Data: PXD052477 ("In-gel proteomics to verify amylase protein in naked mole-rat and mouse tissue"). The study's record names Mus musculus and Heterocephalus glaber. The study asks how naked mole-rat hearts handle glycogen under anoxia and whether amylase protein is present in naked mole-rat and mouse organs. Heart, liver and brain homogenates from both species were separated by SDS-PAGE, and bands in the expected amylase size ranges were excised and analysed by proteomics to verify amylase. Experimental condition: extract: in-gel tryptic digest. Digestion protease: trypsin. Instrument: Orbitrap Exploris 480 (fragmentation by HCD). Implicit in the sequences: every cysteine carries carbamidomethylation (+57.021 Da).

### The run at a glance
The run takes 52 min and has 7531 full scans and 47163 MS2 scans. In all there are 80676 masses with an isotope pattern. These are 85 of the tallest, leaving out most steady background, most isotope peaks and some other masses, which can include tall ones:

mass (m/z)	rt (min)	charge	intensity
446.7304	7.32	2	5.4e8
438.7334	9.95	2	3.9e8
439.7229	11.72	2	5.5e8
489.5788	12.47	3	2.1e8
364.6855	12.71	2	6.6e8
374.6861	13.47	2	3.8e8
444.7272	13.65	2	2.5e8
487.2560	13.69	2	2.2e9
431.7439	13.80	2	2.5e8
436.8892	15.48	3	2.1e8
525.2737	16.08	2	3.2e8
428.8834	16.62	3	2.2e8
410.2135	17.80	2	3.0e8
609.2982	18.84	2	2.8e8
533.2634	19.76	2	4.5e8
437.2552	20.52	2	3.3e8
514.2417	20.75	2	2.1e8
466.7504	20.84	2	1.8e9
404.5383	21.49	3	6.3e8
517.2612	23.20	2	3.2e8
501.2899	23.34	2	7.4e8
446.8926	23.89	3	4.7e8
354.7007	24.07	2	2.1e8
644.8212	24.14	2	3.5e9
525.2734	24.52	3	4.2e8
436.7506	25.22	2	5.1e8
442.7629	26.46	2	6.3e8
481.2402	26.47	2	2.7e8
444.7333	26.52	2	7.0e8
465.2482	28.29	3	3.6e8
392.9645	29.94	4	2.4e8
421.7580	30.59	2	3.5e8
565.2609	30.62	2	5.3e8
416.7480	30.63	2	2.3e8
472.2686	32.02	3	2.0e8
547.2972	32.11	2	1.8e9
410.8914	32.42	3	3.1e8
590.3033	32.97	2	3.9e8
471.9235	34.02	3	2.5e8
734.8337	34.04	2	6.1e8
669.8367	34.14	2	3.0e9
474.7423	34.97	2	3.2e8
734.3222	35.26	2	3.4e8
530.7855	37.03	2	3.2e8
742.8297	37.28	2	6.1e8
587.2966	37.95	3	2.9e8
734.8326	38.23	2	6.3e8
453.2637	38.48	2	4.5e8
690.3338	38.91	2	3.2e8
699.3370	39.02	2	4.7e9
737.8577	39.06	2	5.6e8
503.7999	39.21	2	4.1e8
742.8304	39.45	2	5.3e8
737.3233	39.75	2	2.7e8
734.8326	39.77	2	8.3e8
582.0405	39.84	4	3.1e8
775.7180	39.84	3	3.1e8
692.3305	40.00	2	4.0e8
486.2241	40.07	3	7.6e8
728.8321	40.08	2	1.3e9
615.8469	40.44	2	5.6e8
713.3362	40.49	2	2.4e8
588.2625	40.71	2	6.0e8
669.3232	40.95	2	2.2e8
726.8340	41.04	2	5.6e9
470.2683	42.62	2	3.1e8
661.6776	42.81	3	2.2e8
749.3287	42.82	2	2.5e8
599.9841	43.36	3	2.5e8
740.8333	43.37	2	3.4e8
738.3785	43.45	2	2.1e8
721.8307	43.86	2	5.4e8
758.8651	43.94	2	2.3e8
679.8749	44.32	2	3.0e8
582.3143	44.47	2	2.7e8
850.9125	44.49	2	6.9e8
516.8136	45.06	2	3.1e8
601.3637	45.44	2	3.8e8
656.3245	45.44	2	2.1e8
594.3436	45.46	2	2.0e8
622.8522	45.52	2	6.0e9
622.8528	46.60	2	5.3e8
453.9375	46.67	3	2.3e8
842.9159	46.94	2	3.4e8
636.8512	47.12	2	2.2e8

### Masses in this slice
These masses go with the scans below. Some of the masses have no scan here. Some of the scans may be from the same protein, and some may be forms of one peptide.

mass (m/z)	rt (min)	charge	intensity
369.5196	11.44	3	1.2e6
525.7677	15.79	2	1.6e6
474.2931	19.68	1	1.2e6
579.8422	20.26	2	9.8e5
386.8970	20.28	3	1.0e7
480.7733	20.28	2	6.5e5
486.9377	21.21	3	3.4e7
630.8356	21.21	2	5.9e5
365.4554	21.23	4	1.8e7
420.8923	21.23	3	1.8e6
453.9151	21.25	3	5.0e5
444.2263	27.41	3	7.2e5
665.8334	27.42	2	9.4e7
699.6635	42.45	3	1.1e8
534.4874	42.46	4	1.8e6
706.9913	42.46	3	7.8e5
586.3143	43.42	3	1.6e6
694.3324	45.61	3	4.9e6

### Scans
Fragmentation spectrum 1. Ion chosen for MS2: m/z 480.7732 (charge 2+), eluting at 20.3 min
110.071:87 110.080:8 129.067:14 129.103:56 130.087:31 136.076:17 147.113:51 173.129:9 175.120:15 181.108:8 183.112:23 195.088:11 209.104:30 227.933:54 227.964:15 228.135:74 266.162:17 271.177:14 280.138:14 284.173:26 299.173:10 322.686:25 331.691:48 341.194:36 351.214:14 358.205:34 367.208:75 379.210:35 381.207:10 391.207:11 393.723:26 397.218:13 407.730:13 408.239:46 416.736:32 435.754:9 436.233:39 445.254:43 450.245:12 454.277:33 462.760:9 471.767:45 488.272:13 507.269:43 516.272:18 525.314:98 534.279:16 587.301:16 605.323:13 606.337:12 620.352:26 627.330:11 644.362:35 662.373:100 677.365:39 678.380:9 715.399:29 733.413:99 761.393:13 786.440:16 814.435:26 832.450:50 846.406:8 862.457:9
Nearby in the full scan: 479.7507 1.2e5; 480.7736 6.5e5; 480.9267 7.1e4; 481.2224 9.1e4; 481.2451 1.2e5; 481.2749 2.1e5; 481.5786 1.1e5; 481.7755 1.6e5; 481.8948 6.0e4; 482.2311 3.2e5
Interpretation: AGVAHALGHK
P(correct): 0.99
Not ruled out: none in contention
Interpreted peaks: y6 662.373 | y7 733.413 | y5 525.314 | immonium H 110.071 | y7++ 367.208 | b3 228.135 | y1-H2O 129.103 | y1 147.113 | y6++ 331.691 | a5 408.239 | precursor-H2O++ 471.767 | b6 507.269 | y9++ 445.254 | b8 677.365 | b5 436.233 | y3 341.194 | VAHA internal 379.210 | y4 454.277 | y1-NH3 130.087 | AH internal 209.104 | y2 284.173 | b7 620.352 | b9 814.435 | y2-H2O 266.162 | a9 786.440 | b2 129.067 | AHA internal 280.138 | a4 271.177 | GH internal 195.088 | b4 299.173 | AH-CO internal 181.108

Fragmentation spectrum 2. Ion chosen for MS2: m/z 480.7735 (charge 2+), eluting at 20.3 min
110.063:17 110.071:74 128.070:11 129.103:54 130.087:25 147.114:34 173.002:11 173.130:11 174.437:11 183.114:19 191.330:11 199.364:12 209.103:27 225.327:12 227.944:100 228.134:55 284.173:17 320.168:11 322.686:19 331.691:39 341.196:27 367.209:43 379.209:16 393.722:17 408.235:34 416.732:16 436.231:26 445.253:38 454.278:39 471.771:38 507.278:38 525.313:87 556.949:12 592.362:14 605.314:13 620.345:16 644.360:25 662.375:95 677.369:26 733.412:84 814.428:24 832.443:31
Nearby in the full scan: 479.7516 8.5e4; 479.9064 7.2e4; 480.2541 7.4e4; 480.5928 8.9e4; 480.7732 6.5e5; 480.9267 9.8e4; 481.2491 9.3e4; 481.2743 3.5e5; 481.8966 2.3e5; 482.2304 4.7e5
The same precursor as scan 1 and at about the same time. Recurring here: that scan's y3, y4, y5, y6, y6++, y7, y7++ and y9++.
Interpretation: AGVAHALGHK
P(correct): 0.99
Not ruled out: none in contention
Interpreted peaks: y6 662.375 | y5 525.313 | y7 733.412 | immonium H 110.071 | b3 228.134 | y1-H2O 129.103 | y7++ 367.209 | y4 454.278 | y6++ 331.691 | y9++ 445.253 | precursor-H2O++ 471.771 | y1 147.114 | y8-NH3++ 408.235 | y3 341.196 | AH internal 209.103 | b8 677.369 | b5 436.231 | y1-NH3 130.087 | b9 814.428 | y2 284.173 | VAHA internal 379.209

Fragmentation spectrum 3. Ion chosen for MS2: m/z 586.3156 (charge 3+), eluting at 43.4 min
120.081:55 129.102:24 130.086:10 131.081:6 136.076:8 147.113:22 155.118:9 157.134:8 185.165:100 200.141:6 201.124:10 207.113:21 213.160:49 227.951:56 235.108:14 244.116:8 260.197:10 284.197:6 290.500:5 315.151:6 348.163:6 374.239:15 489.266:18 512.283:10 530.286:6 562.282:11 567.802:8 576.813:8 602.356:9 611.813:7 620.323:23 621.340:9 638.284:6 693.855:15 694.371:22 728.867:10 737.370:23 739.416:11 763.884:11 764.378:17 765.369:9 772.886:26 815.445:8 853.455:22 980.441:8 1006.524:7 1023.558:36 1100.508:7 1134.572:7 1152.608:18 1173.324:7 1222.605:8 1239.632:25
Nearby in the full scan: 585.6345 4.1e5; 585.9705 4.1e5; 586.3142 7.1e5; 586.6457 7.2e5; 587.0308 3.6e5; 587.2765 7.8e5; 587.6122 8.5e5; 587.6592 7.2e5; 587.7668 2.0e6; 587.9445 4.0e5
Interpretation: VLASFSEGLNHLDNLK
P(correct): 0.99
Not ruled out: none in contention
Interpreted peaks: a2 185.165 | immonium F 120.081 | b2 213.160 | y9 1023.558 | y14++ 772.886 | y11 1239.632 | y1-H2O 129.102 | y13++ 737.370 | y11++ 620.323 | y1 147.113 | y7 853.455 | SF-CO internal 207.113 | y4 489.266 | y10 1152.608 | y14-NH3++ 764.378 | y12++ 693.855 | y3 374.239 | SF internal 235.108 | y6 739.416 | y14-H2O++ 763.884 | y1-NH3 130.086 | y13-NH3++ 728.867 | y9++ 512.283 | y2 260.197 | y5 602.356 | y10++ 576.813 | y10-H2O++ 567.802 | y11-NH3 1222.605 | y9-NH3 1006.524 | y11-NH3++ 611.813 | b3 284.197

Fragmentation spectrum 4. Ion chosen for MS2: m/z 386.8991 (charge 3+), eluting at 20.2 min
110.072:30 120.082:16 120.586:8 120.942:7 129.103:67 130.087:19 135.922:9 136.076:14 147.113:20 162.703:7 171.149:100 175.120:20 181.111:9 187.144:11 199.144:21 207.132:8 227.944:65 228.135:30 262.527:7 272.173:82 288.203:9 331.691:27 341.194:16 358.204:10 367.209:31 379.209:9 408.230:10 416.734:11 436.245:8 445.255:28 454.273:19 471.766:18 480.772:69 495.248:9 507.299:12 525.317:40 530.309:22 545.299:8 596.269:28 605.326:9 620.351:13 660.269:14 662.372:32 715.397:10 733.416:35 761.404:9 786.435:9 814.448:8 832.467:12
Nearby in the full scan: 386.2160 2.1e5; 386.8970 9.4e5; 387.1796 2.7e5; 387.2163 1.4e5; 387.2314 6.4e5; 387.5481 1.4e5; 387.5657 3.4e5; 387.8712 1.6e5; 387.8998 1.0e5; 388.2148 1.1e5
Compared with scan 2, the neutral mass is about 198.14 Da heavier. The two peak together, so the shorter may have broken off the longer in the ion source. Shared peaks include that scan's y3, y4, y5, y6, y6++, y7, y7++ and y9++.
Interpretation: VVAGVAHALGHK
P(correct): 0.90
Not ruled out: none in contention
Interpreted peaks: a2 171.149 | y10++ 480.772 | y1-H2O 129.103 | y5 525.317 | y7 733.416 | y6 662.372 | y7++ 367.209 | VAG internal 228.135 | immonium H 110.072 | y9++ 445.255 | y6++ 331.691 | y11++ 530.309 | b2 199.144 | y1 147.113 | y1-NH3 130.087 | y4 454.273 | y3 341.194 | y8 832.467 | y8-NH3++ 408.230 | VAHA internal 379.209

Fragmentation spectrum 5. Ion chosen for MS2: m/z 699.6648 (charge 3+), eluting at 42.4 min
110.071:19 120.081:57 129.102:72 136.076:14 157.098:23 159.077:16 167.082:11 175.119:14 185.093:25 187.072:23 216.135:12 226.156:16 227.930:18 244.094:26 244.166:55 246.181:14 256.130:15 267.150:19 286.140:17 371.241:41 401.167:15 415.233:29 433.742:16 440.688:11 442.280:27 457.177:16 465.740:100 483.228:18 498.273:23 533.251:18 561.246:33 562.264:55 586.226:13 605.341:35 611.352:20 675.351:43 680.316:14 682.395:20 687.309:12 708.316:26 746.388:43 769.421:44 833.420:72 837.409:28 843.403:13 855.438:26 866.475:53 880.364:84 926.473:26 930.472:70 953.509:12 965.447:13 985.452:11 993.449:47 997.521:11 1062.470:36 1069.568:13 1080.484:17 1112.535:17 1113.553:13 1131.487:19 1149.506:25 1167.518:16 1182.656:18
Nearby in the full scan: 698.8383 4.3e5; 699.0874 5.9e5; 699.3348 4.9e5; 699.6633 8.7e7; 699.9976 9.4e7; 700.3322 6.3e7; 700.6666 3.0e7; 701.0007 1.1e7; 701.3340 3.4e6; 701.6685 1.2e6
Interpretation: FFEHFGDLSSPSAIM[+15.9949]GNPK
P(correct): 0.99
Not ruled out: none in contention
Interpreted peaks: y9++ 465.740 | b7 880.364 | y1-H2O 129.102 | y8 833.420 | y9 930.472 | immonium F 120.081 | y5 562.264 | y2 244.166 | y9-CH4SO 866.475 | b8 993.449 | y8-CH4SO 769.421 | y6 675.351 | y7 746.388 | b9-H2O 1062.470 | b4 561.246 | y4 415.233 | y16++ 837.409 | b5 708.316 | b10-H2O 1149.506 | SP internal 185.093 | SP-CO internal 157.098 | y6-CH4SO 611.352 | a2 267.150 | immonium H 110.071 | a4 533.251 | b9 1080.484 | GDL internal 286.140 | y2-H2O 226.156 | SA internal 159.077 | y9-CH4SO++ 433.742 | b10 1167.518 | PSA internal 256.130 | a5 680.316 | a8 965.447 | y10-CH4SO 953.509 | SP-H2O internal 167.082 | b7++ 440.688

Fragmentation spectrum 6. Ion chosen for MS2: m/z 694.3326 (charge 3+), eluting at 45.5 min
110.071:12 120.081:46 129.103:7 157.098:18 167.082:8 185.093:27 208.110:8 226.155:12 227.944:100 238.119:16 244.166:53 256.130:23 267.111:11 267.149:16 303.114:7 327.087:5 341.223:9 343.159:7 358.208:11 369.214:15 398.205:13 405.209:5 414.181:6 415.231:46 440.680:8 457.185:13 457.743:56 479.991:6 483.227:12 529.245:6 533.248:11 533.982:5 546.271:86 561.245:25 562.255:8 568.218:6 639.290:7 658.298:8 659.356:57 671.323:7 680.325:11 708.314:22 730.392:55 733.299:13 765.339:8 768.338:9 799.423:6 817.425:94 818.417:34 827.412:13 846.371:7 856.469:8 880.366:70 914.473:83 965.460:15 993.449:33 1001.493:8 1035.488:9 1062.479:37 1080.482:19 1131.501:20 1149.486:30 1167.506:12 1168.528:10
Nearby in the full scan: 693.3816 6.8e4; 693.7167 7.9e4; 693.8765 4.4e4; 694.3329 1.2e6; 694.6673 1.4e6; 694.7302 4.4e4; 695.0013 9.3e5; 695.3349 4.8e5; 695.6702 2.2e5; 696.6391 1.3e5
Against scan 5, this peptide measures about 16.00 Da lighter. The peaks in common include that scan's b5, b7, b7++, b8, b9, b10, y2 and y4. Shifted by that mass: that scan's y5 to 546.271, y6 to 659.356, y7 to 730.392, y8 to 817.425, y9 to 914.473.
Interpretation: FFEHFGDLSSPSAIMGNPK
P(correct): 0.99
Not ruled out: none in contention
Interpreted peaks: y8 817.425 | y5 546.271 | y9 914.473 | b7 880.366 | y6 659.356 | y9++ 457.743 | y7 730.392 | y2 244.166 | y4 415.231 | immonium F 120.081 | b9-H2O 1062.479 | b8 993.449 | SP internal 185.093 | b4 561.245 | PSA internal 256.130 | b5 708.314 | b9 1080.482 | SP-CO internal 157.098 | a2 267.149 | PSA-H2O internal 238.119 | PSAI internal 369.214 | y4-NH3 398.205 | HFGD internal 457.185 | immonium H 110.071 | b10 1167.506 | y2-H2O 226.155 | EH internal 267.111 | y3 358.208 | a5 680.325 | a4 533.248 | b7++ 440.680 | b6 765.339 | SP-H2O internal 167.082 | MGN internal 303.114 | SPSA internal 343.159 | y1-H2O 129.103 | y5-NH3 529.245

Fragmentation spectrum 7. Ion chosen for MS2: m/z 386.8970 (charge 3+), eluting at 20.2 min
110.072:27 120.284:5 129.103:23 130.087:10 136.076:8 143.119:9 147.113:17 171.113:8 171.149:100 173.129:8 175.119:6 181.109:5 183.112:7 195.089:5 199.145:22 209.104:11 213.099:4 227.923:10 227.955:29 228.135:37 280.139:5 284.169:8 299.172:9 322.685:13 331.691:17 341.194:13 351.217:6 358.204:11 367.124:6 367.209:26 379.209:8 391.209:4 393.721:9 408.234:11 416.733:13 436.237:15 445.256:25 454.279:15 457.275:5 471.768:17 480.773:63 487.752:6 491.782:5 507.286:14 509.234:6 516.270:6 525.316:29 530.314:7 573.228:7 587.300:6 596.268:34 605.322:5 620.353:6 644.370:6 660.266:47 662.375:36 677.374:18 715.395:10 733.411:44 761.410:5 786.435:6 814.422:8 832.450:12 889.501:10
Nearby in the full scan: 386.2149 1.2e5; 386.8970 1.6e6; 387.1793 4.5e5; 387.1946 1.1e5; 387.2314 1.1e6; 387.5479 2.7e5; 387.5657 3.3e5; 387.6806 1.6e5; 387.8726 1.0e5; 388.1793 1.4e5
Same precursor as scan 4 and at about the same time. The peaks in common include that scan's y5, y6, y6++, y7, y7++, y9++, y10++ and y11++.
Interpretation: VVAGVAHALGHK
P(correct): 0.99
Not ruled out: none in contention
Interpreted peaks: a2 171.149 | y10++ 480.773 | y7 733.411 | VAG internal 228.135 | y6 662.375 | y5 525.316 | immonium H 110.072 | y7++ 367.209 | y9++ 445.256 | y1-H2O 129.103 | b2 199.145 | y6++ 331.691 | y1 147.113 | y4 454.279 | y3 341.194 | AH internal 209.104 | y8-NH3++ 408.234 | y9 889.501 | y1-NH3 130.087 | VA-CO internal 143.119 | AGVA internal 299.172 | VA internal 171.113 | y2 284.169 | VAHA internal 379.209 | y11++ 530.314 | AHA internal 280.139 | AH-CO internal 181.109 | GH internal 195.089

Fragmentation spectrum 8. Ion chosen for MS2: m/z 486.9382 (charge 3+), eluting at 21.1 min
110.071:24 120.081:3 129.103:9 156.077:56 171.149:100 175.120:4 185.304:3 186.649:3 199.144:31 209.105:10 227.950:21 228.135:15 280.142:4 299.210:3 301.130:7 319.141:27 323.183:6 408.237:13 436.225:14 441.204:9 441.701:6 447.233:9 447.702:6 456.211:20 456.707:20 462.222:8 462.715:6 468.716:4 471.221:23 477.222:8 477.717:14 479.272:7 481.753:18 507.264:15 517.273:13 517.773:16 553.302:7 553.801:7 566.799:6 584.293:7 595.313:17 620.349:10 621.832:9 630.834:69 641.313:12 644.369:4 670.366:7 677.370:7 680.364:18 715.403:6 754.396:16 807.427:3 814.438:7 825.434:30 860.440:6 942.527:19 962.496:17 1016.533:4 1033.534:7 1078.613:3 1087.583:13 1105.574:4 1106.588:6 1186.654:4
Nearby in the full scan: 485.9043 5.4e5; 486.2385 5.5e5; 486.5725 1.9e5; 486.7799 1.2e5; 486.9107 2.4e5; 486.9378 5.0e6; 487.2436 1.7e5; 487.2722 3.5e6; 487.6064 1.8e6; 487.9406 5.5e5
Compared with scan 4, the neutral mass is about 300.12 Da heavier. The peaks in common include scan 4's b2. Shifted by that mass: that scan's y1 to 447.233 (y3 here), y3 to 641.313 (y5 here), y4 to 754.396 (y6 here), y5 to 825.434 (y7 here), y6 to 962.496 (y8 here).
Interpretation: VVAGVAHALGHKYH
P(correct): 0.99
Not ruled out: none in contention
Interpreted peaks: a2 171.149 | y12++ 630.834 | y1 156.077 | b2 199.144 | y7 825.434 | y2 319.141 | immonium H 110.071 | y13++ 680.364 | y8++ 481.753 | y11++ 595.313 | y8 962.496 | y9++ M+1 517.773 | y6 754.396 | VAG internal 228.135 | y9++ 517.273 | y5 641.313 | AH internal 209.105 | y3 447.233 | y4 584.293 | y9 1033.534 | y2-H2O 301.130 | y10++ 566.799 | GHK internal 323.183 | AHA internal 280.142

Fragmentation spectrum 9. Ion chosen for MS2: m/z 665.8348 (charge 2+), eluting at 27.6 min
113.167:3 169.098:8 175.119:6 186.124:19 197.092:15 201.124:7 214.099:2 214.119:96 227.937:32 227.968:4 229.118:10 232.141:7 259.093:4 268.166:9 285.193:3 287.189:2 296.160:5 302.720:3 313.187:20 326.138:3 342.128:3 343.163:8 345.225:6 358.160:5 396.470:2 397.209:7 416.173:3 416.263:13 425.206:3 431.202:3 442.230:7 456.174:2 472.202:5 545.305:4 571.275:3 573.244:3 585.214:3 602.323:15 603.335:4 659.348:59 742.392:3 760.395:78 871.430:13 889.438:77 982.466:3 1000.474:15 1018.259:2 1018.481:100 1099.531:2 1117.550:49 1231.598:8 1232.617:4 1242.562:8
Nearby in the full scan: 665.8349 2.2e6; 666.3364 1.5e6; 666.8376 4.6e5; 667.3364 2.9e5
Interpretation: VNVEETGGEALGR
P(correct): 0.99
Not ruled out: none in contention
Interpreted peaks: y10 1018.481 | b2 214.119 | y8 760.395 | y9 889.438 | y7 659.348 | y11 1117.550 | b3 313.187 | a2 186.124 | y10-H2O 1000.474 | b2-NH3 197.092 | y6 602.323 | y9-H2O 871.430 | y4 416.263 | VE internal 229.118 | NVE internal 343.163 | y12 1231.598 | y2 232.141 | VE-CO internal 201.124 | b4 442.230 | y1 175.119 | y3 345.225 | b3-NH3 296.160 | VEE internal 358.160 | NVEE internal 472.202 | y5 545.305 | EE internal 259.093 | b4-NH3 425.206 | b5 571.275 | y8-H2O 742.392 | a3 285.193 | b11 1099.531

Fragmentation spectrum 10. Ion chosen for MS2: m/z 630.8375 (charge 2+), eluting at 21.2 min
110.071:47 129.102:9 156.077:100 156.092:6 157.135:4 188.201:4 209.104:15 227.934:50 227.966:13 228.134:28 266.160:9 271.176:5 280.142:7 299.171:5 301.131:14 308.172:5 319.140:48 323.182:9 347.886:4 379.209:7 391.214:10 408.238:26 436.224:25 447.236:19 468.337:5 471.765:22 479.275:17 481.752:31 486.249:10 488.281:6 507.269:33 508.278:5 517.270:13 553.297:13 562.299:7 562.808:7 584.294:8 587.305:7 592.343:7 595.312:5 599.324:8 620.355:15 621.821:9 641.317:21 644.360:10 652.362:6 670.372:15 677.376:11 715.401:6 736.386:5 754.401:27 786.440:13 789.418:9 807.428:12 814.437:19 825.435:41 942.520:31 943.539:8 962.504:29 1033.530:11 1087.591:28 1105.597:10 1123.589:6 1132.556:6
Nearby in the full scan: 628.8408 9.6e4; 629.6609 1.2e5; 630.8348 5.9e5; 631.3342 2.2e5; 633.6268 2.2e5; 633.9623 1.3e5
Compared with scan 8, the neutral mass is about 198.13 Da lighter. The two peak together, so the shorter may have broken off the longer in the ion source. Recurring here: scan 8's y5, y6, y7, y8, y8++, y9, y9++ and y11++.
Interpretation: AGVAHALGHKYH
P(correct): 0.99
Not ruled out: none in contention
Interpreted peaks: y1 156.077 | y2 319.140 | immonium H 110.071 | y7 825.435 | b6 507.269 | y8++ 481.752 | b10 942.520 | y8 962.504 | b3 228.134 | b11-H2O 1087.591 | y6 754.401 | a5 408.238 | b5 436.224 | b10++ 471.765 | y5 641.317 | y3 447.236 | b9 814.437 | a6 479.275 | AH internal 209.104 | b7 620.355 | y2-H2O 301.131 | y9++ 517.270 | b11++ 553.297 | a9 786.440 | b8 677.376 | y9 1033.530 | GHKY internal 486.249 | b11 1105.597 | HK internal 266.160 | GHK internal 323.182 | precursor-H2O++ 621.821 | y4 584.294 | AHA internal 280.142 | VAHA internal 379.209 | y11++ 595.312 | b4 299.171 | VAH internal 308.172 | a4 271.176

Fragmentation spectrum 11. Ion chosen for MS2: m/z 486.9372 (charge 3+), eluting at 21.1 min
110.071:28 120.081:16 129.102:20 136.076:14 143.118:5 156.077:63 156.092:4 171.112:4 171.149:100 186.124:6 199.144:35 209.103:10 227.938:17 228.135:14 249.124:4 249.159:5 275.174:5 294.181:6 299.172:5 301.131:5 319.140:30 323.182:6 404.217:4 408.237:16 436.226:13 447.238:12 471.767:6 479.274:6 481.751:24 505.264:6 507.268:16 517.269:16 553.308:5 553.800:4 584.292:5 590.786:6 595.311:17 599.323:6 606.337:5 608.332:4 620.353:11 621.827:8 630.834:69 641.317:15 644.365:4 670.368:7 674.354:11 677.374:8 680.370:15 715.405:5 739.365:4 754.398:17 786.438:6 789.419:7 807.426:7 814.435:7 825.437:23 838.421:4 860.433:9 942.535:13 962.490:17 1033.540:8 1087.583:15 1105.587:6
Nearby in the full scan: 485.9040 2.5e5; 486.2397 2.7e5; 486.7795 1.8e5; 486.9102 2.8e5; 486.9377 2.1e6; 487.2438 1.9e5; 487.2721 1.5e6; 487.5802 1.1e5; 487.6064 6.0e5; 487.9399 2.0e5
The same precursor as scan 8 and at about the same time. Shared peaks include that scan's y7, y8, y8++, y9, y9++, y11++, y12++ and y13++.
Interpretation: VVAGVAHALGHKYH
P(correct): 0.99
Not ruled out: none in contention
Interpreted peaks: a2 171.149 | y12++ 630.834 | y1 156.077 | b2 199.144 | y2 319.140 | immonium H 110.071 | y8++ 481.751 | y7 825.437 | y11++ 595.311 | y6 754.398 | y8 962.490 | y9++ 517.269 | y13++ 680.370 | y5 641.317 | immonium Y 136.076 | VAG internal 228.135 | y3 447.238 | AH internal 209.103 | y9 1033.540 | GHK internal 323.182 | y4 584.292 | y2-H2O 301.131 | AGVA internal 299.172 | VA-CO internal 143.118 | VA internal 171.112

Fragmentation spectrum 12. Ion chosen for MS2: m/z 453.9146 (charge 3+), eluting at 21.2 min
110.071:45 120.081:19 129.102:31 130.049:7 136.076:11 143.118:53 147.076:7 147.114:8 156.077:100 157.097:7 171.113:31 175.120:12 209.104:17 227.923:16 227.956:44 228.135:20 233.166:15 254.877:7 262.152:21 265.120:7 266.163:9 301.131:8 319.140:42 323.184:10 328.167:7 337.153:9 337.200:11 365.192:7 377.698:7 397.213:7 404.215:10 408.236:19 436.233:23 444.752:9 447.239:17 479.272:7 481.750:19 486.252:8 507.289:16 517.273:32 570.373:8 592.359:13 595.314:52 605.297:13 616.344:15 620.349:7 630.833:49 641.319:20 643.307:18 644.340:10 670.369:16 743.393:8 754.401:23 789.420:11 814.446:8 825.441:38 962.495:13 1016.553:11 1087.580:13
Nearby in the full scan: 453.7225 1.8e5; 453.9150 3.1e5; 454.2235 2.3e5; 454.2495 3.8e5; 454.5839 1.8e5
Against scan 10, the neutral mass is about 99.06 Da heavier. Shared peaks include scan 10's y3, y5, y6, y7, y8, y8++, y9++ and y11++.
Interpretation: VAGVAHALGHKYH
P(correct): 0.99
Not ruled out: none in contention
Interpreted peaks: y1 156.077 | a2 143.118 | y11++ 595.314 | y12++ 630.833 | immonium H 110.071 | y2 319.140 | y7 825.441 | y9++ 517.273 | GV-CO internal 129.102 | b2 171.113 | y6 754.401 | y5 641.319 | b3 228.135 | y8++ 481.750 | AH internal 209.104 | y3 447.239 | y8 962.495 | immonium Y 136.076 | GHK internal 323.184 | HK internal 266.163 | y2-H2O 301.131 | GVAH internal 365.192 | y11+++ 397.213 | GV internal 157.097 | y6++ 377.698

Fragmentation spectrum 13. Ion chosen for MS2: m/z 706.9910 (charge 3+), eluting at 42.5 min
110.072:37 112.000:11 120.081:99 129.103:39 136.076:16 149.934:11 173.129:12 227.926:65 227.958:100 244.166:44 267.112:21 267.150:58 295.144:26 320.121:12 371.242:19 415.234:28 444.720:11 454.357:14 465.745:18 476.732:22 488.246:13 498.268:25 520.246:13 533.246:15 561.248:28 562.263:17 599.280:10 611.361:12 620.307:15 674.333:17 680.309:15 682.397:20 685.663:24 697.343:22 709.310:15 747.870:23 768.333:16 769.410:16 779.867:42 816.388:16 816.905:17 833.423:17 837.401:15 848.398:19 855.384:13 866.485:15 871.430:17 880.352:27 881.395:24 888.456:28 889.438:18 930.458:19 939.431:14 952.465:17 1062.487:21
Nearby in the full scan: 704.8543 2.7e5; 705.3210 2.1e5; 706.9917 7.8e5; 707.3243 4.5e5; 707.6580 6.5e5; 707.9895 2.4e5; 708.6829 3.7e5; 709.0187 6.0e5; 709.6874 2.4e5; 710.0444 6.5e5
Interpretation: unassigned

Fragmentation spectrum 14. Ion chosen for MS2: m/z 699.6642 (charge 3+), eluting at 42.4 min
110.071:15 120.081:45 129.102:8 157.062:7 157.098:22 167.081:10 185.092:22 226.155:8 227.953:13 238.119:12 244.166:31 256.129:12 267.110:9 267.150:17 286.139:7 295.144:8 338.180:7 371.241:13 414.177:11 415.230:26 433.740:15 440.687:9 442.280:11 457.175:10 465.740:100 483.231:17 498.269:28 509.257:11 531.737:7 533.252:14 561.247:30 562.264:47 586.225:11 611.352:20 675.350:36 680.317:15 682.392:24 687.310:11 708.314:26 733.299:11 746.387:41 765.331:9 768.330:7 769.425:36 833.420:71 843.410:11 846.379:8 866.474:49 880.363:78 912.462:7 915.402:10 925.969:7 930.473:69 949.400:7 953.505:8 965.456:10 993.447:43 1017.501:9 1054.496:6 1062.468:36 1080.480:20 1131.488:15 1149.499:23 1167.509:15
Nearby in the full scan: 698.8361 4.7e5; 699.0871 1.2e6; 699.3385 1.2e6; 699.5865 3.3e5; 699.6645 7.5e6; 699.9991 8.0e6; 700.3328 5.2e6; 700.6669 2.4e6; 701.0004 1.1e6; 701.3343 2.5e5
The same precursor as scan 5 and at about the same time. The peaks in common include that scan's y2, y4, y5, y6, y7, y8, y9 and y9++.
Interpretation: FFEHFGDLSSPSAIM[+15.9949]GNPK
P(correct): 0.99
Not ruled out: none in contention
Interpreted peaks: y9++ 465.740 | b7 880.363 | y8 833.420 | y9 930.473 | y9-CH4SO 866.474 | y5 562.264 | immonium F 120.081 | b8 993.447 | y7 746.387 | b9-H2O 1062.468 | y6 675.350 | y8-CH4SO 769.425 | y2 244.166 | b4 561.247 | y5-CH4SO 498.269 | b5 708.314 | y4 415.230 | y7-CH4SO 682.392 | b10-H2O 1149.499 | SP-CO internal 157.098 | SP internal 185.092 | y6-CH4SO 611.352 | b9 1080.480 | a2 267.150 | b10 1167.509 | a5 680.317 | y9-CH4SO++ 433.740 | immonium H 110.071 | a4 533.252 | PSA internal 256.129 | PSA-H2O internal 238.119 | FEH internal 414.177 | y10++ 509.257 | a8 965.456 | SP-H2O internal 167.081 | b7++ 440.687 | y10 1017.501 | b6 765.331 | EH internal 267.110 | y1-H2O 129.102 | y2-H2O 226.155 | b2 295.144 | y10-CH4SO 953.505 | b9-H2O++ 531.737 | y6++ 338.180 | y9-H2O 912.462 | GDL internal 286.139

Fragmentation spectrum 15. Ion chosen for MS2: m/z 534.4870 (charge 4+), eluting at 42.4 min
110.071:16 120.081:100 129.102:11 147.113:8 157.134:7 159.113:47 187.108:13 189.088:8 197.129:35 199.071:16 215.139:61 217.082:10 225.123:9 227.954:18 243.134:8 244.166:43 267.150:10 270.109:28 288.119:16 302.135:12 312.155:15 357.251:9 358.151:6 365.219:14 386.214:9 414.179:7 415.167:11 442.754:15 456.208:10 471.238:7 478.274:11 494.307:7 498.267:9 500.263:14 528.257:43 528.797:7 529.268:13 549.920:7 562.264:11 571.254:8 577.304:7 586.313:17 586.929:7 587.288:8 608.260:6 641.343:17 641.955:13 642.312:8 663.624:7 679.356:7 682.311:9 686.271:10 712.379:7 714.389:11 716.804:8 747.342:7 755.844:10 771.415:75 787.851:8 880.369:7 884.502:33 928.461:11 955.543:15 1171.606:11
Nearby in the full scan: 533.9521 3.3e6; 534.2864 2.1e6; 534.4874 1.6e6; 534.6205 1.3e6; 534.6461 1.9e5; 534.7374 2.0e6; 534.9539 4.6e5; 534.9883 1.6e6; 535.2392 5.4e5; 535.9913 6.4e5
Interpretation: FFEHFGDLSSPSAIM[+15.9949]GNPK and a calcium ion in place of two protons (+37.947 Da), position not fixed by the fragments
P(correct): 0.25
Not ruled out: none in contention
Interpreted peaks: immonium F 120.081 | y2 244.166 | immonium H 110.071 | y5 562.264 | y1-H2O 129.102 | b12-H2O++ 686.271 | y15-CH4SO++ 755.844 | a2 267.150 | y5-CH4SO 498.267 | y1 147.113 | y15++ 787.851 | y16+++ 571.254 | FEH internal 414.179 | b16-H2O++ 880.369

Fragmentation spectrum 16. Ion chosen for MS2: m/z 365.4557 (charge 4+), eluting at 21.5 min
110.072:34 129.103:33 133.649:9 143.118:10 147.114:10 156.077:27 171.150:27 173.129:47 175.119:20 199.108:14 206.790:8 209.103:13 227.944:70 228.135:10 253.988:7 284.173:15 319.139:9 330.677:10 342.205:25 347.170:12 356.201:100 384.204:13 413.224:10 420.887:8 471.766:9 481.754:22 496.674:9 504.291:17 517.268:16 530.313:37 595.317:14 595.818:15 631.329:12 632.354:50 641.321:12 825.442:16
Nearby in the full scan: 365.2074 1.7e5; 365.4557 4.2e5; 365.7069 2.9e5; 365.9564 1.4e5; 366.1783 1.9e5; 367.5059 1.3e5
Same neutral mass as scan 8, at another charge and at about the same time. Recurring here: scan 8's y1, y2, y5, y7, y8++, y9++ and y11++.
Interpretation: VVAGVAHALGHKYH
P(correct): 0.99
Not ruled out: none in contention
Interpreted peaks: immonium H 110.072 | y1 156.077 | a2 171.150 | y8++ 481.754 | y7 825.442 | y9++ 517.268 | y11++ M+1 595.818 | y11++ 595.317 | y5 641.321 | VAG internal 228.135 | y7++ 413.224 | y2 319.139 | y12+++ 420.887

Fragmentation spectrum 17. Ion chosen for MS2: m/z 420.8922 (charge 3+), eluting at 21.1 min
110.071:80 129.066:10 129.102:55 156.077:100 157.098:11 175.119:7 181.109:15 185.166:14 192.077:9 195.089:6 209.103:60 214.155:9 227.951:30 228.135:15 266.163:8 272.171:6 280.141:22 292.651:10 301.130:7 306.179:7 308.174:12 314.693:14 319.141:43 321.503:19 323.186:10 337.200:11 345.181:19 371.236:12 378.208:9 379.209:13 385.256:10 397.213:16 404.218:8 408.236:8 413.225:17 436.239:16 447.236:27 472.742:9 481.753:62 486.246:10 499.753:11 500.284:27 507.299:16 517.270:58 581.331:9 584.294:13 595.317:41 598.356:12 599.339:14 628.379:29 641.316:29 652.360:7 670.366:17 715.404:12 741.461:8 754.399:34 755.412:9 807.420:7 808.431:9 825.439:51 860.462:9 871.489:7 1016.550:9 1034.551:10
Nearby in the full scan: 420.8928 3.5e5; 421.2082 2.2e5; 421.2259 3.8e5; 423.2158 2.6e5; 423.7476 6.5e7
The same neutral mass as scan 10, in a different charge state and at about the same time. The peaks in common include that scan's y3, y4, y5, y6, y7, y8++, y9++ and y11++.
Interpretation: AGVAHALGHKYH
P(correct): 0.99
Not ruled out: none in contention
Interpreted peaks: y1 156.077 | immonium H 110.071 | y8++ 481.753 | AH internal 209.103 | y9++ 517.270 | GV-CO internal 129.102 | y7 825.439 | y2 319.141 | y11++ 595.317 | y6 754.399 | y5 641.316 | y3 447.236 | AHA internal 280.141 | y9+++ 345.181 | y7++ 413.225 | y11+++ 397.213 | b3 228.135 | AH-CO internal 181.109 | VAHA internal 379.209 | y4 584.294 | VAH internal 308.174 | GV internal 157.098 | GHKY internal 486.246 | GHK internal 323.186 | y4++ 292.651 | b2 129.066 | y10+++ 378.208 | HK internal 266.163 | y2-H2O 301.130 | GH internal 195.089

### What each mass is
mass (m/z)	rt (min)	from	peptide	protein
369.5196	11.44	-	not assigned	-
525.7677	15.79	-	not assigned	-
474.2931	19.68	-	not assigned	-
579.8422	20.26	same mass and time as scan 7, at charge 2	VVAGVAHALGHK	Hemoglobin subunit beta (A0A0A7HRP5) (or a close relative)
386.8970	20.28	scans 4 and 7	VVAGVAHALGHK	Hemoglobin subunit beta (A0A0A7HRP5) (or a close relative)
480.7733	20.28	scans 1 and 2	AGVAHALGHK	Hemoglobin subunit beta (A0A0A7HRP5) (or a close relative)
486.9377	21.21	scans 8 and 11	VVAGVAHALGHKYH	Hemoglobin subunit beta (A0A0A7HRP5) (or a close relative)
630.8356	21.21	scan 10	AGVAHALGHKYH	Hemoglobin subunit beta (A0A0A7HRP5) (or a close relative)
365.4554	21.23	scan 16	VVAGVAHALGHKYH	Hemoglobin subunit beta (A0A0A7HRP5) (or a close relative)
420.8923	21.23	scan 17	AGVAHALGHKYH	Hemoglobin subunit beta (A0A0A7HRP5) (or a close relative)
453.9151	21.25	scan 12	VAGVAHALGHKYH	Hemoglobin subunit beta (A0A0A7HRP5) (or a close relative)
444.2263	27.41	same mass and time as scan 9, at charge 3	VNVEETGGEALGR	Hemoglobin subunit beta (A0A0A7HRP5) (or a close relative)
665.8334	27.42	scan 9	VNVEETGGEALGR	Hemoglobin subunit beta (A0A0A7HRP5) (or a close relative)
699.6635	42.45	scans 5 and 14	FFEHFGDLSSPSAIM[+15.9949]GNPK	Hemoglobin subunit beta (A0A0A7HRP5) (or a close relative)
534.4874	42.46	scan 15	FFEHFGDLSSPSAIM[+15.9949]GNPK plus a calcium ion in place of two protons (+37.947 Da), site not determined (only a guess)	Hemoglobin subunit beta (A0A0A7HRP5) (or a close relative), if the peptide is right
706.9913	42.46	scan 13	not assigned	-
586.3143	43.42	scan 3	VLASFSEGLNHLDNLK	Hemoglobin subunit beta (A0A0A7HRP5) (or a close relative)
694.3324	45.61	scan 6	FFEHFGDLSSPSAIMGNPK	Hemoglobin subunit beta (A0A0A7HRP5) (or a close relative)

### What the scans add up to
- Scans 1, 2, 3, 4, 5, 6, 7, 8, 9, 10, 11, 12, 14, 16 and 17: 8 peptides of Hemoglobin subunit beta (LOC101696428, A0A0A7HRP5, Heterocephalus glaber). These scans cover residues 19-31, 42-60, 68-83 and 134-147 of its 147 residues. Scan 15 may belong here too.